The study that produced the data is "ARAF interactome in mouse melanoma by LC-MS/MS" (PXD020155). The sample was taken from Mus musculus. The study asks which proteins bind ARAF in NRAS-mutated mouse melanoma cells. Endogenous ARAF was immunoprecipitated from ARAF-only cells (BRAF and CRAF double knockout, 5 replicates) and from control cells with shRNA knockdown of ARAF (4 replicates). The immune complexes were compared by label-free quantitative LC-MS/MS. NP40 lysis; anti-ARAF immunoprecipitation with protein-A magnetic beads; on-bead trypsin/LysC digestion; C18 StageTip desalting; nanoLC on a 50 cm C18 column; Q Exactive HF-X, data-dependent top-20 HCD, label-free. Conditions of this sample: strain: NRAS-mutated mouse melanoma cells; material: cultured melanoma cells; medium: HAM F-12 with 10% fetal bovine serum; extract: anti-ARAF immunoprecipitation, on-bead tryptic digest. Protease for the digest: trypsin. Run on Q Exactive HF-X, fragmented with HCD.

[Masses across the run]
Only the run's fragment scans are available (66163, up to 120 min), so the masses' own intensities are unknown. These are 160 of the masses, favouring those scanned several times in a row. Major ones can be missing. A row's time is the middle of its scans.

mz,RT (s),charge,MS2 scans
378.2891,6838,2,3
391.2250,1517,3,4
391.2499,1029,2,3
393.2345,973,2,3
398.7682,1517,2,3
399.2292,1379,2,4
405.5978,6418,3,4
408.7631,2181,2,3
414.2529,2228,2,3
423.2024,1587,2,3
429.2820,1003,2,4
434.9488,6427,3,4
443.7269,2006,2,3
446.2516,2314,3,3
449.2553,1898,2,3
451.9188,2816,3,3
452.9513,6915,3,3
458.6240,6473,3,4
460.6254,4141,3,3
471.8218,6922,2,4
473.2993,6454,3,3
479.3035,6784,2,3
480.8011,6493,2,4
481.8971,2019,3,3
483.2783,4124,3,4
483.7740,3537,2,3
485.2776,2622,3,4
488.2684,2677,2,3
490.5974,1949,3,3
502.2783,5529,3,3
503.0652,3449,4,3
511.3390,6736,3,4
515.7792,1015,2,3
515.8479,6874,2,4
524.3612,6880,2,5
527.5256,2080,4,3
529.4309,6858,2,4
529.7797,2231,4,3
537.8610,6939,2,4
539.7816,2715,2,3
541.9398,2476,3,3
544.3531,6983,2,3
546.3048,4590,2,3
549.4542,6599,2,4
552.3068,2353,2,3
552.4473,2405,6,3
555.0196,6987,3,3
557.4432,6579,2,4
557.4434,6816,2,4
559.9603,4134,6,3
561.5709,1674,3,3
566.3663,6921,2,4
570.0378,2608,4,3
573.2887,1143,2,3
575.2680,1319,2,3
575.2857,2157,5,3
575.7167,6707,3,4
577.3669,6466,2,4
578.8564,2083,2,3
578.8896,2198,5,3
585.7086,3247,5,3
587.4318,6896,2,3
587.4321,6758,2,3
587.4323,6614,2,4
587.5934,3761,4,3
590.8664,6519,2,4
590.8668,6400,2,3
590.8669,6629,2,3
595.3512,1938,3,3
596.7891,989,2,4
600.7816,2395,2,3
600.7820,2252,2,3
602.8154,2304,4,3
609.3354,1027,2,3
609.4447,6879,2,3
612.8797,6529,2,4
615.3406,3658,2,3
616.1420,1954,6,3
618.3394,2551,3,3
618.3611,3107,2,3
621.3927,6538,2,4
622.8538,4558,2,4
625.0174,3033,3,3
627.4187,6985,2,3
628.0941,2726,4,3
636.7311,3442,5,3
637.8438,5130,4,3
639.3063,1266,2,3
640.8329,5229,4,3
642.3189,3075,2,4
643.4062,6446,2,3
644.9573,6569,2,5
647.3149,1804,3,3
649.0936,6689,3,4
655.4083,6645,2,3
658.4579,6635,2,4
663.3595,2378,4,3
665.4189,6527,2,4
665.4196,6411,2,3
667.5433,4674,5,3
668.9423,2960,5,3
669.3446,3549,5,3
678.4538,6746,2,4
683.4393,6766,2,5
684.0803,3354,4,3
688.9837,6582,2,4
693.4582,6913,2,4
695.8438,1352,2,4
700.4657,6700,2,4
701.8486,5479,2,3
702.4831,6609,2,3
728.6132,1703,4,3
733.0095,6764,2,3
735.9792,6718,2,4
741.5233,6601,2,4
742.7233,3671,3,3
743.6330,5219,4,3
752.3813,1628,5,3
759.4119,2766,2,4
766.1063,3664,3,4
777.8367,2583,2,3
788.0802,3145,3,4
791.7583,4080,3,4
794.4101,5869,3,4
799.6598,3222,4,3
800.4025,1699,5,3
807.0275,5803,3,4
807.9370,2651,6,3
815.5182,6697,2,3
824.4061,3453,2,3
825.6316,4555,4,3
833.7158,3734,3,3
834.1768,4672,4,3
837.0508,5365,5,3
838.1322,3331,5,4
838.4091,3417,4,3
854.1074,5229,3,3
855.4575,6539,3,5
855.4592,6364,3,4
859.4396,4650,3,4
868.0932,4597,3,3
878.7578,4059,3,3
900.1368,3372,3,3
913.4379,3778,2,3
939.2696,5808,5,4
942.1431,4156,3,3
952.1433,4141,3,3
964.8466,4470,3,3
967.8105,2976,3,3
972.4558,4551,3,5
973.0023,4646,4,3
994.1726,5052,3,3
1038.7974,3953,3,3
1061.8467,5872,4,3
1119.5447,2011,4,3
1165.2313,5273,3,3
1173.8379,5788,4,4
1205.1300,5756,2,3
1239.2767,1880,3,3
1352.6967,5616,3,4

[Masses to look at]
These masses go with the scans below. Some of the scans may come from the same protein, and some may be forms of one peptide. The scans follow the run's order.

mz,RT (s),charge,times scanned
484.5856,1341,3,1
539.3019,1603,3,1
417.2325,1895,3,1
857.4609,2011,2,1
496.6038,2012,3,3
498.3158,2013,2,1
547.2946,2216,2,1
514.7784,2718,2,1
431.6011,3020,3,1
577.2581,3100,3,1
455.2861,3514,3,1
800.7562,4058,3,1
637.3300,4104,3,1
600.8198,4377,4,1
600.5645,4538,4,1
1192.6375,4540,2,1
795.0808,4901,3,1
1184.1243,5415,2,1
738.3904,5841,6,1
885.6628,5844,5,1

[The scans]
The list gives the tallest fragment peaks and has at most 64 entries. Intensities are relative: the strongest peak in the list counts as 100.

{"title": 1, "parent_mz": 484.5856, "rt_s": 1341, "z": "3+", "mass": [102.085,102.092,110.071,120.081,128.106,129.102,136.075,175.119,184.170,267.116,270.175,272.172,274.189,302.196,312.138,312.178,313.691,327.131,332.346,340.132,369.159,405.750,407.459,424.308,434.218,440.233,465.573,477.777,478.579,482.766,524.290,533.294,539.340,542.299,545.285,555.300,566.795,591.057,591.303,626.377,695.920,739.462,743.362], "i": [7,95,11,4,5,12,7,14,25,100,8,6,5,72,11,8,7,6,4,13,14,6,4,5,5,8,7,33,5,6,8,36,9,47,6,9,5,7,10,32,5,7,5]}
ID: no reliable match

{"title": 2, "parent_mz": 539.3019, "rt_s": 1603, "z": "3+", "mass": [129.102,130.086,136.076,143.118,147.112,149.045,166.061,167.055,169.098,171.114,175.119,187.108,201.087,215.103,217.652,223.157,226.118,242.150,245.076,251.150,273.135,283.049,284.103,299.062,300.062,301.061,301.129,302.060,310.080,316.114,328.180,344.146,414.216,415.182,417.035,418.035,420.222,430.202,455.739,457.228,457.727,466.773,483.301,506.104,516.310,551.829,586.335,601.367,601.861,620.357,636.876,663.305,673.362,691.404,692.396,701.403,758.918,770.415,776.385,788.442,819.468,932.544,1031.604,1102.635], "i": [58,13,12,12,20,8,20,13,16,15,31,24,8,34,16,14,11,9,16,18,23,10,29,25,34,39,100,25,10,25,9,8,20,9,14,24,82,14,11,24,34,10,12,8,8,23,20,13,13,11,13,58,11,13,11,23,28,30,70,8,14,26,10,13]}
ID: VDEAVAVLQAHHAKK (almost certain)
Peak annotations: {"129.102": "y1-18", "215.103": "b2", "758.918": "y14^2+", "932.544": "y8", "316.114": "int DEA", "187.108": "a2", "551.829": "y10^2+", "701.403": "y13^2+", "147.112": "y1", "819.468": "y7", "601.367": "y11^2+", "691.404": "y6", "636.876": "y12^2+", "130.086": "y1-17", "1102.635": "y10", "483.301": "y4", "692.396": "y13-18^2+", "620.357": "y5", "466.773": "y8^2+", "1031.604": "y9", "415.182": "b4", "242.150": "int AVA", "344.146": "b3", "516.310": "y9^2+"}

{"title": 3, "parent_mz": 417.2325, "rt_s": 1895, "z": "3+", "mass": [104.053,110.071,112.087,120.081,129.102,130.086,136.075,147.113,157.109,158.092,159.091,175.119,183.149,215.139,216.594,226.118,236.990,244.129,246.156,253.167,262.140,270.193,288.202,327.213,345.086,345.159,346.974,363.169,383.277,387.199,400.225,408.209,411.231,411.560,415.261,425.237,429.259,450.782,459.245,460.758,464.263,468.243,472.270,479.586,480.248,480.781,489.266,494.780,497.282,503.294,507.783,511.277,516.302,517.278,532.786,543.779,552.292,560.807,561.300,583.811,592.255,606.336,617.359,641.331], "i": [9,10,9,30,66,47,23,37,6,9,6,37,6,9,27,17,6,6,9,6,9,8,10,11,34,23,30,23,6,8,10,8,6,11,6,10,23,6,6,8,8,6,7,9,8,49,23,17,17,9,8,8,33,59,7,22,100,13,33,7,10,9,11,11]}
ID: RLLNRFGMDK (almost certain)
Peak annotations: {"552.292": "b9^2+", "129.102": "y1-18", "130.086": "y1-17", "147.113": "y1", "120.081": "immonium F", "429.259": "b7^2+", "543.779": "b9-17^2+", "494.780": "b8^2+", "411.560": "p-17^3+", "327.213": "b5^2+", "104.053": "immonium M", "112.087": "immonium R-17", "262.140": "y2", "270.193": "b2", "411.231": "p-18^3+", "253.167": "b2-17", "244.129": "y2-18", "383.277": "b3"}

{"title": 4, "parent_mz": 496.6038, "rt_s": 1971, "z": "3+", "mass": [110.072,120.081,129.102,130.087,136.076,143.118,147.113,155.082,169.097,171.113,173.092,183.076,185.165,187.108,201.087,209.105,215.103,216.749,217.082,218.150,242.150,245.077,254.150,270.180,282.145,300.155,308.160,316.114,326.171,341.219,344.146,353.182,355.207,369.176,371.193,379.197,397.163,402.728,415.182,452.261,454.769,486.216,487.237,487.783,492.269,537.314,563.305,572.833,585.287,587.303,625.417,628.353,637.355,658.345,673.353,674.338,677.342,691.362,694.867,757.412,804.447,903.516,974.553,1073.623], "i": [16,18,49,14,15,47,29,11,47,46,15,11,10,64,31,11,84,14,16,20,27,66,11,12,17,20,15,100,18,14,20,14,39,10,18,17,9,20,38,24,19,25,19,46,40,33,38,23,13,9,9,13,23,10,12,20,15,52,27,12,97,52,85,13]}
Relative to scan 2, the neutral mass is about 128.09 Da lighter. Recurring here: scan 2's b2, b3, b4 and y1. Shifted by that mass: scan 2's y4 to 355.207 (y3 here), y5 to 492.269 (y4 here), y6 to 563.305 (y5 here), y7 to 691.362 (y6 here), y8 to 804.447 (y7 here).
ID: VDEAVAVLQAHHAK (almost certain)
Peak annotations: {"316.114": "int DEA", "804.447": "y7", "974.553": "y9", "215.103": "b2", "245.077": "int DE", "187.108": "a2", "691.362": "y6", "903.516": "y8", "129.102": "y1-18", "143.118": "int AV-28", "487.783": "y9^2+", "171.113": "int AV", "492.269": "y4", "355.207": "y3", "563.305": "y5", "415.182": "b4", "537.314": "y10^2+", "201.087": "int EA", "147.113": "y1", "242.150": "int LQ", "694.867": "y13^2+", "452.261": "y8^2+", "637.355": "y12^2+", "572.833": "y11^2+", "402.728": "y7^2+", "674.338": "y6-17", "344.146": "b3", "300.155": "int EAV", "218.150": "y2", "371.193": "int EAVA", "282.145": "int EAV-18", "217.082": "int DE-28", "110.072": "immonium H", "173.092": "int EA-28", "130.087": "y1-17", "341.219": "int VLQ", "628.353": "y12-18^2+", "1073.623": "y10", "585.287": "b6", "270.180": "int VAV", "183.076": "int EA-18", "209.105": "int AH"}

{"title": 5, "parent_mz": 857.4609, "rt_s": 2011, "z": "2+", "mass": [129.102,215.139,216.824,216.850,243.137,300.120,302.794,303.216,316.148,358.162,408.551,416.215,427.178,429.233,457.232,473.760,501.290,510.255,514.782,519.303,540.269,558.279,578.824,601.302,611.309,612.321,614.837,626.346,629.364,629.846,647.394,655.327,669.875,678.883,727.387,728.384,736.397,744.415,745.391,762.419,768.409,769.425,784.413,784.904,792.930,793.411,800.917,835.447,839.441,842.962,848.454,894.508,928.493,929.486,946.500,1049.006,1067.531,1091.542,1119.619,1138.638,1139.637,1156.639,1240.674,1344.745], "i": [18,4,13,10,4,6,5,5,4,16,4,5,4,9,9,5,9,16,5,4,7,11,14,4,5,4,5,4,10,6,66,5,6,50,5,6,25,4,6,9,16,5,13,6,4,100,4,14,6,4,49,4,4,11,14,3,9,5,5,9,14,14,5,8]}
ID: IEDVTPIPSDSTRRK (almost certain)
Peak annotations: {"647.394": "y5", "678.883": "y12^2+", "848.454": "p-18^2+", "736.397": "y13^2+", "129.102": "y1-18", "358.162": "b3", "510.255": "int PIPSD", "768.409": "b7", "946.500": "y8", "1156.639": "y10", "1139.637": "y10-17", "578.824": "y10^2+", "784.413": "b14^2+", "929.486": "y8-17", "558.279": "b5", "429.233": "a4", "1138.638": "y10-18", "457.232": "b4", "762.419": "y6", "501.290": "int STRR", "1067.531": "b10", "540.269": "b5-18", "669.875": "y12-18^2+", "745.391": "y6-17", "300.120": "int PSD", "473.760": "y8^2+", "303.216": "y2", "655.327": "b6", "727.387": "y13-18^2+", "1240.674": "y11-17", "215.139": "a2", "316.148": "int DVT", "243.137": "b2", "928.493": "y8-18", "744.415": "y6-18", "800.917": "y14^2+"}

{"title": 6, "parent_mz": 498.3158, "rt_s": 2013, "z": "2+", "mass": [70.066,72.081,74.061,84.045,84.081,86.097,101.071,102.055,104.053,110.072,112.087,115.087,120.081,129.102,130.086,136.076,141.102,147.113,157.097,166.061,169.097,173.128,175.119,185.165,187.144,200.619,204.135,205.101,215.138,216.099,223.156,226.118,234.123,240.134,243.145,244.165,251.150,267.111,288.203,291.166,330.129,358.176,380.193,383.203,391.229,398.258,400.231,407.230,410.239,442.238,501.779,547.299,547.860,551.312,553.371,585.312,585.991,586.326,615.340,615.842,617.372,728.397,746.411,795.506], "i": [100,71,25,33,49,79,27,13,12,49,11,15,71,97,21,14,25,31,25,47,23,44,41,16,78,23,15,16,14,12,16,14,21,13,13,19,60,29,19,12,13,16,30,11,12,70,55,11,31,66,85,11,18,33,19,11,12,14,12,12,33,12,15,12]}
ID: SLPAALKAPK (highly likely)
Peak annotations: {"70.066": "immonium P", "129.102": "y1-18", "86.097": "immonium L/I", "398.258": "y8^2+", "84.081": "immonium K-17", "173.128": "a2", "147.113": "y1", "130.086": "y1-17", "244.165": "y2", "795.506": "y8"}

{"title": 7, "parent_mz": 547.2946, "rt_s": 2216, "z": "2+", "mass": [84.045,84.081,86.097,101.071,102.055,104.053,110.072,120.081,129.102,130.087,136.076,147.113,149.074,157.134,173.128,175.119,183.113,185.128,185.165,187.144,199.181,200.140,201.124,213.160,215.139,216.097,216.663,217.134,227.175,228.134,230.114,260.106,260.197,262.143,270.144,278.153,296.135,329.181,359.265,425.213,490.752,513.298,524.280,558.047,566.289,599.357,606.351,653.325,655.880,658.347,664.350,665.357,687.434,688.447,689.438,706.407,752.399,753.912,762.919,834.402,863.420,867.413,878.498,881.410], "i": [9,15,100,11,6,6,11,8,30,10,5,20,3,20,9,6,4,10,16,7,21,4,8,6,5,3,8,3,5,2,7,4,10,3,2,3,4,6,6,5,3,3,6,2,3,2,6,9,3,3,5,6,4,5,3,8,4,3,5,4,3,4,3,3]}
ID: LLNRFGMDK (about even)
Peak annotations: {"86.097": "immonium L/I", "129.102": "y1-18", "199.181": "a2", "147.113": "y1", "84.081": "immonium K-17", "130.087": "y1-17", "120.081": "immonium F", "104.053": "immonium M", "227.175": "b2", "867.413": "y7", "262.143": "y2", "490.752": "y8^2+"}

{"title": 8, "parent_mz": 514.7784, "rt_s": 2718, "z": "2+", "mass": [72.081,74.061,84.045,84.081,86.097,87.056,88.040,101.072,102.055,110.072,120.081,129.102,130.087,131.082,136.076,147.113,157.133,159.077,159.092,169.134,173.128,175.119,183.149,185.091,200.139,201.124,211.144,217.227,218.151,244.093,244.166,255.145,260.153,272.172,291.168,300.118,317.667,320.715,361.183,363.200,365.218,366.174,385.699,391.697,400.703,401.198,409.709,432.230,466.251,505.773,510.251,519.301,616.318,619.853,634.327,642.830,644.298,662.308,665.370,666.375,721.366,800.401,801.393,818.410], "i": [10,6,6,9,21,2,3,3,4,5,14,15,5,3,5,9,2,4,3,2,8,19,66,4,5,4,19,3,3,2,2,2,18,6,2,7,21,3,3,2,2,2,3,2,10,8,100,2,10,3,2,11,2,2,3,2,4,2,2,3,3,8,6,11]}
ID: PIPSDSTRR (almost certain)
Peak annotations: {"409.709": "y7^2+", "183.149": "a2", "317.667": "y5^2+", "86.097": "immonium L/I", "175.119": "y1", "211.144": "b2", "260.153": "y4^2+", "818.410": "y7", "519.301": "y4", "466.251": "y8^2+", "400.703": "y7-18^2+", "800.401": "y7-18", "401.198": "y7-17^2+", "300.118": "int PSD", "74.061": "immonium T", "644.298": "int PSDSTR", "185.091": "int PS", "505.773": "p-18^2+", "361.183": "y6^2+", "634.327": "y5", "721.366": "y6", "88.040": "immonium D", "510.251": "b5", "616.318": "y5-18"}

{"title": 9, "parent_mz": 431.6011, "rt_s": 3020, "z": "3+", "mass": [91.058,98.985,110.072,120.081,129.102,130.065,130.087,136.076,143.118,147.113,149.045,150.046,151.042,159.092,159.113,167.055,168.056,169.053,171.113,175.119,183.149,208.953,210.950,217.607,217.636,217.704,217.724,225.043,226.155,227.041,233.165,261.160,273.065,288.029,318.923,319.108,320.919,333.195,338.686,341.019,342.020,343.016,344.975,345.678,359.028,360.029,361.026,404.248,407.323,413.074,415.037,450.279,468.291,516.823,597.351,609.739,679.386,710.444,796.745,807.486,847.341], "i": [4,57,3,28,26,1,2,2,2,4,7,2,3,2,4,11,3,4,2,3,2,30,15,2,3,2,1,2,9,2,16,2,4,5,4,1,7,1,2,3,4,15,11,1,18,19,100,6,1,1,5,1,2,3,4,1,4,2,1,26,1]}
ID: FLPKPLFFRK (almost certain)
Peak annotations: {"120.081": "immonium F", "129.102": "y1-18", "807.486": "y6", "233.165": "a2", "404.248": "y6^2+", "147.113": "y1", "597.351": "y4", "516.823": "y8^2+", "468.291": "y7^2+", "130.087": "y1-17", "710.444": "y5", "261.160": "b2", "450.279": "y3"}

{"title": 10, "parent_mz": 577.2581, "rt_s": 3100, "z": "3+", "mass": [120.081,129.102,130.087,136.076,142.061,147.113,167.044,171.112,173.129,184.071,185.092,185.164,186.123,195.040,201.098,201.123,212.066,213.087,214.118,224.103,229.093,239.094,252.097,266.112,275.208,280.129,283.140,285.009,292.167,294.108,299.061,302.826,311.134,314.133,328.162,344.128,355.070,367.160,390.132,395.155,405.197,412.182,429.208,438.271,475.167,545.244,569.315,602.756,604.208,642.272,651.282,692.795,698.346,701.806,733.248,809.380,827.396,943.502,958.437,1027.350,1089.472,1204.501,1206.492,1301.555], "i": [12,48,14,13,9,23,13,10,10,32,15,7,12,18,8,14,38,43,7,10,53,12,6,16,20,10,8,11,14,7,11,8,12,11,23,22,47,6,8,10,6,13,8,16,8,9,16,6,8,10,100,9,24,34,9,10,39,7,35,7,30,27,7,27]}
ID: NNVTPDMMEEMYKK (almost certain)
Peak annotations: {"651.282": "y10^2+", "229.093": "b2", "129.102": "y1-18", "213.087": "int PD", "827.396": "y6", "212.066": "b2-17", "958.437": "y7", "701.806": "y11^2+", "1089.472": "y8", "1204.501": "y9", "1301.555": "y10", "328.162": "b3", "147.113": "y1", "344.128": "int PDM", "275.208": "y2", "438.271": "y3", "569.315": "y4", "185.092": "int PD-28", "292.167": "int YK", "130.087": "y1-17", "201.123": "int VT", "412.182": "b4-17", "136.076": "immonium Y", "186.123": "int NV-28", "311.134": "b3-17", "314.133": "int TPD", "173.129": "int VT-28", "809.380": "y6-18", "642.272": "y10-18^2+", "545.244": "y8^2+", "733.248": "int PDMMEE", "692.795": "y11-18^2+", "390.132": "int MEE", "201.098": "a2", "604.208": "int PDMME", "429.208": "b4", "475.167": "int PDMM", "214.118": "int NV", "602.756": "y9^2+", "405.197": "y6-18^2+"}

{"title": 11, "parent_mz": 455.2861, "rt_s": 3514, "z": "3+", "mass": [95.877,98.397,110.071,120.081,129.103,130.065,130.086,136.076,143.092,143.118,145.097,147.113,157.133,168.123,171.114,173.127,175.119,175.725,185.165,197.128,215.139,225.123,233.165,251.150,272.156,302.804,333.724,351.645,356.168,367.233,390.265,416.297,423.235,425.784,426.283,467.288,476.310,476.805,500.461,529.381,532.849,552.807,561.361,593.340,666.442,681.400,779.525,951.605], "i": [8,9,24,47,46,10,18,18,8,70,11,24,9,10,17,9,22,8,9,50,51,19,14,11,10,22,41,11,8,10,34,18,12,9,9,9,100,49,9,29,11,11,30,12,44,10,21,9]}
ID: ELGITALHIKLR (almost certain)
Peak annotations: {"476.310": "y8^2+", "143.118": "int LG-28", "215.139": "a2", "666.442": "y5", "333.724": "y5^2+", "390.265": "y6^2+", "561.361": "y10^2+", "529.381": "y4", "110.071": "immonium H", "175.119": "y1", "779.525": "y6", "225.123": "b2-18", "416.297": "y3", "171.114": "int LG", "423.235": "int TALH", "251.150": "int LH", "532.849": "y9^2+", "426.283": "y7^2+ M+1", "951.605": "y8", "425.784": "y7^2+"}

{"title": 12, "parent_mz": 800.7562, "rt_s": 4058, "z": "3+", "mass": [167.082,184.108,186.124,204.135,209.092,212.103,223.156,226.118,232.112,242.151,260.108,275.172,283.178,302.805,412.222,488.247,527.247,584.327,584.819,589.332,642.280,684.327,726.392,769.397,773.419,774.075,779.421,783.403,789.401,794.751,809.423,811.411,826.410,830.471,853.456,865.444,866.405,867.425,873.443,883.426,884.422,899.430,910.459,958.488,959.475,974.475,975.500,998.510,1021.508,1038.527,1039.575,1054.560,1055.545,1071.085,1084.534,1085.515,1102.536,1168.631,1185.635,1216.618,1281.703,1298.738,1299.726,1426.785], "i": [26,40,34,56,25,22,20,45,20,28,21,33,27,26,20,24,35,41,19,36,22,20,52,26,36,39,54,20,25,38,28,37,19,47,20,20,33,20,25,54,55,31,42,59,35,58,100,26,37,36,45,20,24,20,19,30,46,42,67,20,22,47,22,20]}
ID: QMLGERLFPLIQTM(+15.99)HSNLAGK (highly likely)
Peak annotations: {"958.488": "b8-17", "974.475": "y9", "204.135": "y2", "779.421": "p-64^3+", "726.392": "y7", "1298.738": "b11", "1102.536": "y10", "1168.631": "b10-17", "584.327": "b10-18^2+", "794.751": "p-18^3+", "811.411": "b7-17", "589.332": "y6", "186.124": "y2-18", "275.172": "y3", "1085.515": "y10-17", "809.423": "y8-64", "242.151": "int IQ", "1055.545": "b9-17", "1281.703": "b11-17", "260.108": "b2", "1426.785": "b12", "232.112": "a2", "1071.085": "y19^2+", "1054.560": "b9-18", "1084.534": "y10-18", "584.819": "b10-17^2+"}

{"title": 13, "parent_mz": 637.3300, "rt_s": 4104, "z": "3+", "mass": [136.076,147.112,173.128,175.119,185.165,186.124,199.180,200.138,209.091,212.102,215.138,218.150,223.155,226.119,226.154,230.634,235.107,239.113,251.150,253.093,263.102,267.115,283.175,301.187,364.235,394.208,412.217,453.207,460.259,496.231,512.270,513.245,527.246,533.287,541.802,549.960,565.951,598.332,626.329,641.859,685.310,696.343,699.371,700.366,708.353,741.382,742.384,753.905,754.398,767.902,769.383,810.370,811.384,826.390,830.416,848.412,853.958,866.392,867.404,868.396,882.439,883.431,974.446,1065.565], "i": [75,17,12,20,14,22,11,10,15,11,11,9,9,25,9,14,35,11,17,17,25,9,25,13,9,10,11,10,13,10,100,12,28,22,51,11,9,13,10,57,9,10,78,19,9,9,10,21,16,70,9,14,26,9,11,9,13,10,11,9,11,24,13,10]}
ID: DFIHDSLPPVLTDRER (almost certain)
Peak annotations: {"512.270": "y13^3+", "699.371": "y12^2+", "767.902": "y13^2+", "641.859": "y11^2+", "541.802": "y9^2+", "235.107": "a2", "263.102": "b2", "533.287": "y9-17^2+", "175.119": "y1", "810.370": "b7-18", "230.634": "y3^2+", "460.259": "y3", "513.245": "b4", "453.207": "int IHDS", "1065.565": "y9-17"}

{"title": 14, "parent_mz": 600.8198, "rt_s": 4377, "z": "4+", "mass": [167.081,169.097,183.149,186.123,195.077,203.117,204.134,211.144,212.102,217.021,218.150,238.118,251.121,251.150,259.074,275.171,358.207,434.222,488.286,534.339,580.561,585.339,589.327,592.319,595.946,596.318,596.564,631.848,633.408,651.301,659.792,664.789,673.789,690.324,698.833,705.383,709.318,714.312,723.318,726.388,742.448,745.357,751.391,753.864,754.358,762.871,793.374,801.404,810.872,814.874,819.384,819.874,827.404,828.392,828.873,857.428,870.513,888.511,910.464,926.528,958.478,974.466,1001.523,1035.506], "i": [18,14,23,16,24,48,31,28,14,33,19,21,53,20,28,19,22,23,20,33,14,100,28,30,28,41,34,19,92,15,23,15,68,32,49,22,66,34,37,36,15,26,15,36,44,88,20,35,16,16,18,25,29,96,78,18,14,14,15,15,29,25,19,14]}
Same neutral mass as scan 12, in a different charge state, but 5 min later. A modification may sit on another residue here, which would move the fragments between the two sites. Shared peaks include that scan's y2, y3, y6 and y7.
ID: QM(+15.99)LGERLFPLIQTMHSNLAGK (highly likely)
Peak annotations: {"596.318": "p-18^4+", "726.388": "y7", "596.564": "p-17^4+", "204.134": "y2", "592.319": "b10-18^2+", "827.404": "b7-17", "958.478": "y9", "589.327": "y6", "259.074": "b2-17", "705.383": "y13^2+", "275.171": "y3", "857.428": "y8", "186.123": "y2-18", "212.102": "b2-64"}

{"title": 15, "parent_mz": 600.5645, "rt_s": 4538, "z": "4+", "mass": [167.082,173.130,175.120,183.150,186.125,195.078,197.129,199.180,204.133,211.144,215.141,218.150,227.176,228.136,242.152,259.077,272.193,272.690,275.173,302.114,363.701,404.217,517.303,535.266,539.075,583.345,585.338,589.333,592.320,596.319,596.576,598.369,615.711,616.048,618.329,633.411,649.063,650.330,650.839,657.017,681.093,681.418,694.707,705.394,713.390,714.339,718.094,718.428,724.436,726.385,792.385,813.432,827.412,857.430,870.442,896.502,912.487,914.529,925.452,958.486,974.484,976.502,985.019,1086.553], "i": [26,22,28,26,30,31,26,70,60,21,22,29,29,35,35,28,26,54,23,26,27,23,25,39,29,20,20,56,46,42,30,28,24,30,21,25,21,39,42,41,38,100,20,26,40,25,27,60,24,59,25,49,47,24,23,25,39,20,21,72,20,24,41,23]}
Compared with scan 12, this peptide measures about 1.02 Da lighter. Shared peaks include scan 12's y2, y3, y6 and y7.
ID: (-17.03)-QM(+15.99)LGERLFPLIQTM(+15.99)HSNLAGK (more likely than not) / (-17.03)-QM(+15.99)LGERLFP(+15.99)LIQTMHSNLAGK (less likely)
Peak annotations under the best match: {"204.133": "y2", "726.385": "y7", "589.333": "y6", "827.412": "b7", "713.390": "b12^2+", "650.330": "b6-64", "195.078": "b2-64", "186.125": "y2-18", "259.077": "b2", "363.701": "y7^2+", "275.173": "y3", "974.484": "b8"}

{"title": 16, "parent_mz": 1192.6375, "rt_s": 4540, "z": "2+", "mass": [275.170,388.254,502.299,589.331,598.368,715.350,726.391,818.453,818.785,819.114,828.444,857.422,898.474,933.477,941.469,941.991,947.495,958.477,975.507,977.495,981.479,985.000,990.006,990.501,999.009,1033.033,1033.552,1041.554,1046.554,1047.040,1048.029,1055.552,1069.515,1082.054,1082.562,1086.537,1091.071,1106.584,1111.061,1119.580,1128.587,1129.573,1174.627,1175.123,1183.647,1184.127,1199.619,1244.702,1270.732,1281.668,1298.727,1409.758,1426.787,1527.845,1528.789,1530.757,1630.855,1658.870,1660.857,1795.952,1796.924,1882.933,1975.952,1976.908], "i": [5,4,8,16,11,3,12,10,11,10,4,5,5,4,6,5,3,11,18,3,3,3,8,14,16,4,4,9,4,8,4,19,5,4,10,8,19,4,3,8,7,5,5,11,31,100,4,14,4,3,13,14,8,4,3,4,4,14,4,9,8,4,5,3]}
Against scan 12, the neutral mass is about 15.99 Da lighter. The peaks in common include scan 12's b11, b12, y3, y6 and y7. Shifted by that mass: that scan's y9 to 958.477, y10 to 1086.537.
ID: QMLGERLFPLIQTMHSNLAGK (almost certain)
Peak annotations: {"1184.127": "p-17^2+", "1055.552": "b18^2+", "1091.071": "b19^2+", "975.507": "b8", "589.331": "y6", "999.009": "b17^2+", "1658.870": "b14", "1409.758": "y13", "990.501": "b17-17^2+", "1298.727": "b11", "726.391": "y7", "958.477": "y9", "1082.562": "b19-17^2+", "1795.952": "b15", "1086.537": "y10", "990.006": "b17-18^2+", "1047.040": "b18-17^2+", "1119.580": "b20^2+", "1426.787": "b12", "502.299": "y5", "941.991": "b16^2+", "898.474": "b15^2+", "857.422": "y8", "275.170": "y3", "1069.515": "y10-17", "1527.845": "b13", "388.254": "y4", "1046.554": "b18-18^2+", "1270.732": "a11", "1199.619": "y11", "828.444": "b7", "1082.054": "b19-18^2+", "933.477": "b16-17^2+", "1111.061": "b20-17^2+", "715.350": "b6"}

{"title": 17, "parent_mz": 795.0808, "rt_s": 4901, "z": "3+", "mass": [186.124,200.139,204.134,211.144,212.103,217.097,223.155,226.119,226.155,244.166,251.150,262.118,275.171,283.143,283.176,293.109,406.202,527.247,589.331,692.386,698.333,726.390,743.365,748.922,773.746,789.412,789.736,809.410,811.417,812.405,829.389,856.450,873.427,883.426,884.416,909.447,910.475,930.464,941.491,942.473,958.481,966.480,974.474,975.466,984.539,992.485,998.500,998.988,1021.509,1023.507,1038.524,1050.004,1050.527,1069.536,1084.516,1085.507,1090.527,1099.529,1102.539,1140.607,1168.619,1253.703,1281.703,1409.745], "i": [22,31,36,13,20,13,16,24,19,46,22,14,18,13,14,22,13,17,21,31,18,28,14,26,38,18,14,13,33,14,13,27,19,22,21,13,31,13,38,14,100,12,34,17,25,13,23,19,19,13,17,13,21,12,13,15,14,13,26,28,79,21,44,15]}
Relative to scan 12, the neutral mass is about 17.03 Da lighter. The peaks in common include scan 12's y2, y3, y6, y7, y9 and y10. Shifted by that mass: scan 12's b11 to 1281.703.
ID: (-17.03)-QMLGERLFPLIQTM(+15.99)HSNLAGK (almost certain)
Peak annotations: {"958.481": "b8", "1168.619": "b10", "1281.703": "b11", "773.746": "p-64^3+", "204.134": "y2", "974.474": "y9", "811.417": "b7", "910.475": "y9-64", "726.390": "y7", "1102.539": "y10", "998.500": "b17^2+", "186.124": "y2-18", "1253.703": "a11", "589.331": "y6", "873.427": "y8", "698.333": "b6", "789.412": "p-17^3+", "275.171": "y3", "1085.507": "y10-17", "1084.516": "y10-18"}

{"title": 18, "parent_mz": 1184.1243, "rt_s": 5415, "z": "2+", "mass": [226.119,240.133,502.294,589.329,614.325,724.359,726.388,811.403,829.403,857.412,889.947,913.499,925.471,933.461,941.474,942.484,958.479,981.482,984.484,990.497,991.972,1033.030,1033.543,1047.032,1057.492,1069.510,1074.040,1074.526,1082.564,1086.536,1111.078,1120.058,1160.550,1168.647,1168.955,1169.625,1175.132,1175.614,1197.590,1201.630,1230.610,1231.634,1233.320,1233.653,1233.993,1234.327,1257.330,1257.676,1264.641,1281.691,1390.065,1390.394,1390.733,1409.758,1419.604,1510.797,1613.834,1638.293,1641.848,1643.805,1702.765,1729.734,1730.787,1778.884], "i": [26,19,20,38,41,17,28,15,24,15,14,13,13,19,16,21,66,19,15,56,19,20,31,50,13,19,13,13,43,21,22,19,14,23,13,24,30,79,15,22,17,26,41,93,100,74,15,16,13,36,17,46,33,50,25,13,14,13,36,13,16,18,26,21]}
Against scan 17, this peptide measures about 15.99 Da lighter. The peaks in common include scan 17's b7, b8, b11, y6 and y7. Moved by the same mass, divided by the ion's charge: that scan's b17^2+ to 990.497, y10 to 1086.536.
ID: (-17.03)-QMLGERLFPLIQTMHSNLAGK (almost certain)
Peak annotations: {"1175.614": "p-17^2+", "958.479": "b8", "990.497": "b17^2+", "1409.758": "b12", "1047.032": "b18^2+", "1082.564": "b19^2+", "589.329": "y6", "1641.848": "b14", "1281.691": "b11", "1175.132": "p-18^2+", "726.388": "y7", "1111.078": "b20^2+", "1086.536": "y10", "1778.884": "b15", "502.294": "y5", "933.461": "b16^2+", "1069.510": "y10-17", "981.482": "b17-18^2+", "811.403": "b7", "889.947": "b15^2+", "913.499": "y16^2+", "1074.040": "b19-17^2+", "1510.797": "b13"}

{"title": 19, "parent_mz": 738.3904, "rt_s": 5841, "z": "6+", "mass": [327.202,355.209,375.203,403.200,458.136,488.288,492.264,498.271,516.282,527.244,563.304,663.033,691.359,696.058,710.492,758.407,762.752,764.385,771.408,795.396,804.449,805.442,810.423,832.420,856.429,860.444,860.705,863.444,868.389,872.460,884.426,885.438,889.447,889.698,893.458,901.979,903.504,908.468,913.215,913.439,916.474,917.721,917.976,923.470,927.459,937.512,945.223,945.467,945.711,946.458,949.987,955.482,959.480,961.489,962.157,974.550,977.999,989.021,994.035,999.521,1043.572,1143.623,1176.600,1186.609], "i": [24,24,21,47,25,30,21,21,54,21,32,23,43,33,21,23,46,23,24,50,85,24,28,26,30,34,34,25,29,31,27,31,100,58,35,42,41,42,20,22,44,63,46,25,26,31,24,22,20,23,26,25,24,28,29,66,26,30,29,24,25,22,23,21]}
ID: ITGMLLEIDNSELLHMLESPESLRSKVDEAVAVLQAHHAK isolated at M+1 (highly likely)
Peak annotations: {"804.449": "y7", "974.550": "y9", "516.282": "b5", "403.200": "b4", "691.359": "y6", "903.504": "y8", "563.304": "y5", "488.288": "a5", "961.489": "y26^3+", "355.209": "y3", "758.407": "b7", "498.271": "b5-18", "1186.609": "y22^2+", "492.264": "y4", "375.203": "a4"}

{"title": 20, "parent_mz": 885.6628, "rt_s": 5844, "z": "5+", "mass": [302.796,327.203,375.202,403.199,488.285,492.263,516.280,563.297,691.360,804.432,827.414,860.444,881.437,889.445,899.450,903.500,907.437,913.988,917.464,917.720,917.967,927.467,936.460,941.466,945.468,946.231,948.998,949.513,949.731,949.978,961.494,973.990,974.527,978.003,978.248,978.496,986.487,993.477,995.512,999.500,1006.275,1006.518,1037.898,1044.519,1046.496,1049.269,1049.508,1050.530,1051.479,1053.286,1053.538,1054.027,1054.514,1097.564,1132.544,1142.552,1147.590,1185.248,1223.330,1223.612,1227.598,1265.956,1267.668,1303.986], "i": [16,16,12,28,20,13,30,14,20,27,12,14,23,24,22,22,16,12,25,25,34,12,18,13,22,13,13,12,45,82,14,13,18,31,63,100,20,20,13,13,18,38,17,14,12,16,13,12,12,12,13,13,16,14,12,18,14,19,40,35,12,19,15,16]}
Relative to scan 4, the neutral mass is about 2936.49 Da heavier. The peaks in common include scan 4's y4, y5, y6, y7 and y8.
ID: ITGMLLEIDNSELLHMLESPESLRSKVDEAVAVLQAHHAK (about even)
Peak annotations: {"516.280": "b5", "403.199": "b4", "804.432": "y7", "903.500": "y8", "488.285": "a5", "691.360": "y6", "1185.248": "y32^3+", "1265.956": "y34^3+", "974.527": "y9", "961.494": "y26^3+", "563.297": "y5", "492.263": "y4", "375.202": "a4"}

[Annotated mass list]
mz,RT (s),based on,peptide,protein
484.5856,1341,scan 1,unknown,-
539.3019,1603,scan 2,VDEAVAVLQAHHAKK,Pabpc4
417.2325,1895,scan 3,RLLNRFGMDK,Rpl5
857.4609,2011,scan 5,IEDVTPIPSDSTRRK,Rps14
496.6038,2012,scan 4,VDEAVAVLQAHHAK,Pabpc4
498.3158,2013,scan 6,SLPAALKAPK,Fndc3a
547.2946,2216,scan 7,LLNRFGMDK (only a guess),"Rpl5, if the peptide is right"
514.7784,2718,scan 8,PIPSDSTRR,Rps14
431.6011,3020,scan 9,FLPKPLFFRK,Rrp1b
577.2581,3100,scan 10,NNVTPDMMEEMYKK,Rpl5
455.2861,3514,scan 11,ELGITALHIKLR,Rps14
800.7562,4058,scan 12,QMLGERLFPLIQTM(+15.99)HSNLAGK,Pabpc4
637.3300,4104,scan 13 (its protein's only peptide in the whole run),DFIHDSLPPVLTDRER,Riox1 (rests on one peptide)
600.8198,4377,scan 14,QM(+15.99)LGERLFPLIQTMHSNLAGK,Pabpc4
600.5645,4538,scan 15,(-17.03)-QM(+15.99)LGERLFPLIQTM(+15.99)HSNLAGK (site uncertain),Pabpc4
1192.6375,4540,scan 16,QMLGERLFPLIQTMHSNLAGK,Pabpc4
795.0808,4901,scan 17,(-17.03)-QMLGERLFPLIQTM(+15.99)HSNLAGK,Pabpc4
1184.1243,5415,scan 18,(-17.03)-QMLGERLFPLIQTMHSNLAGK,Pabpc4
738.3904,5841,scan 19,ITGMLLEIDNSELLHMLESPESLRSKVDEAVAVLQAHHAK isolated at M+1,Pabpc4
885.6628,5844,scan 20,ITGMLLEIDNSELLHMLESPESLRSKVDEAVAVLQAHHAK (uncertain),"Pabpc4, if the peptide is right"

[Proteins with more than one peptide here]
- Scans 2, 4, 12, 14, 15, 16, 17, 18 and 19: 4 peptides of Polyadenylate-binding protein (Pabpc4, A3KFU5). These scans cover residues 556-617 of its 631 residues. Scan 20 may belong here too.
- Scans 3 and 10: 2 peptides of Large ribosomal subunit protein uL18 (Rpl5, P47962). These scans cover residues 108-117 and 229-242 of its 297 residues. Scan 7 may belong here too.
- Scans 5, 8 and 11: 3 peptides of Small ribosomal subunit protein uS11 (Rps14, P62264). These scans cover residues 87-98 and 129-143 of its 151 residues.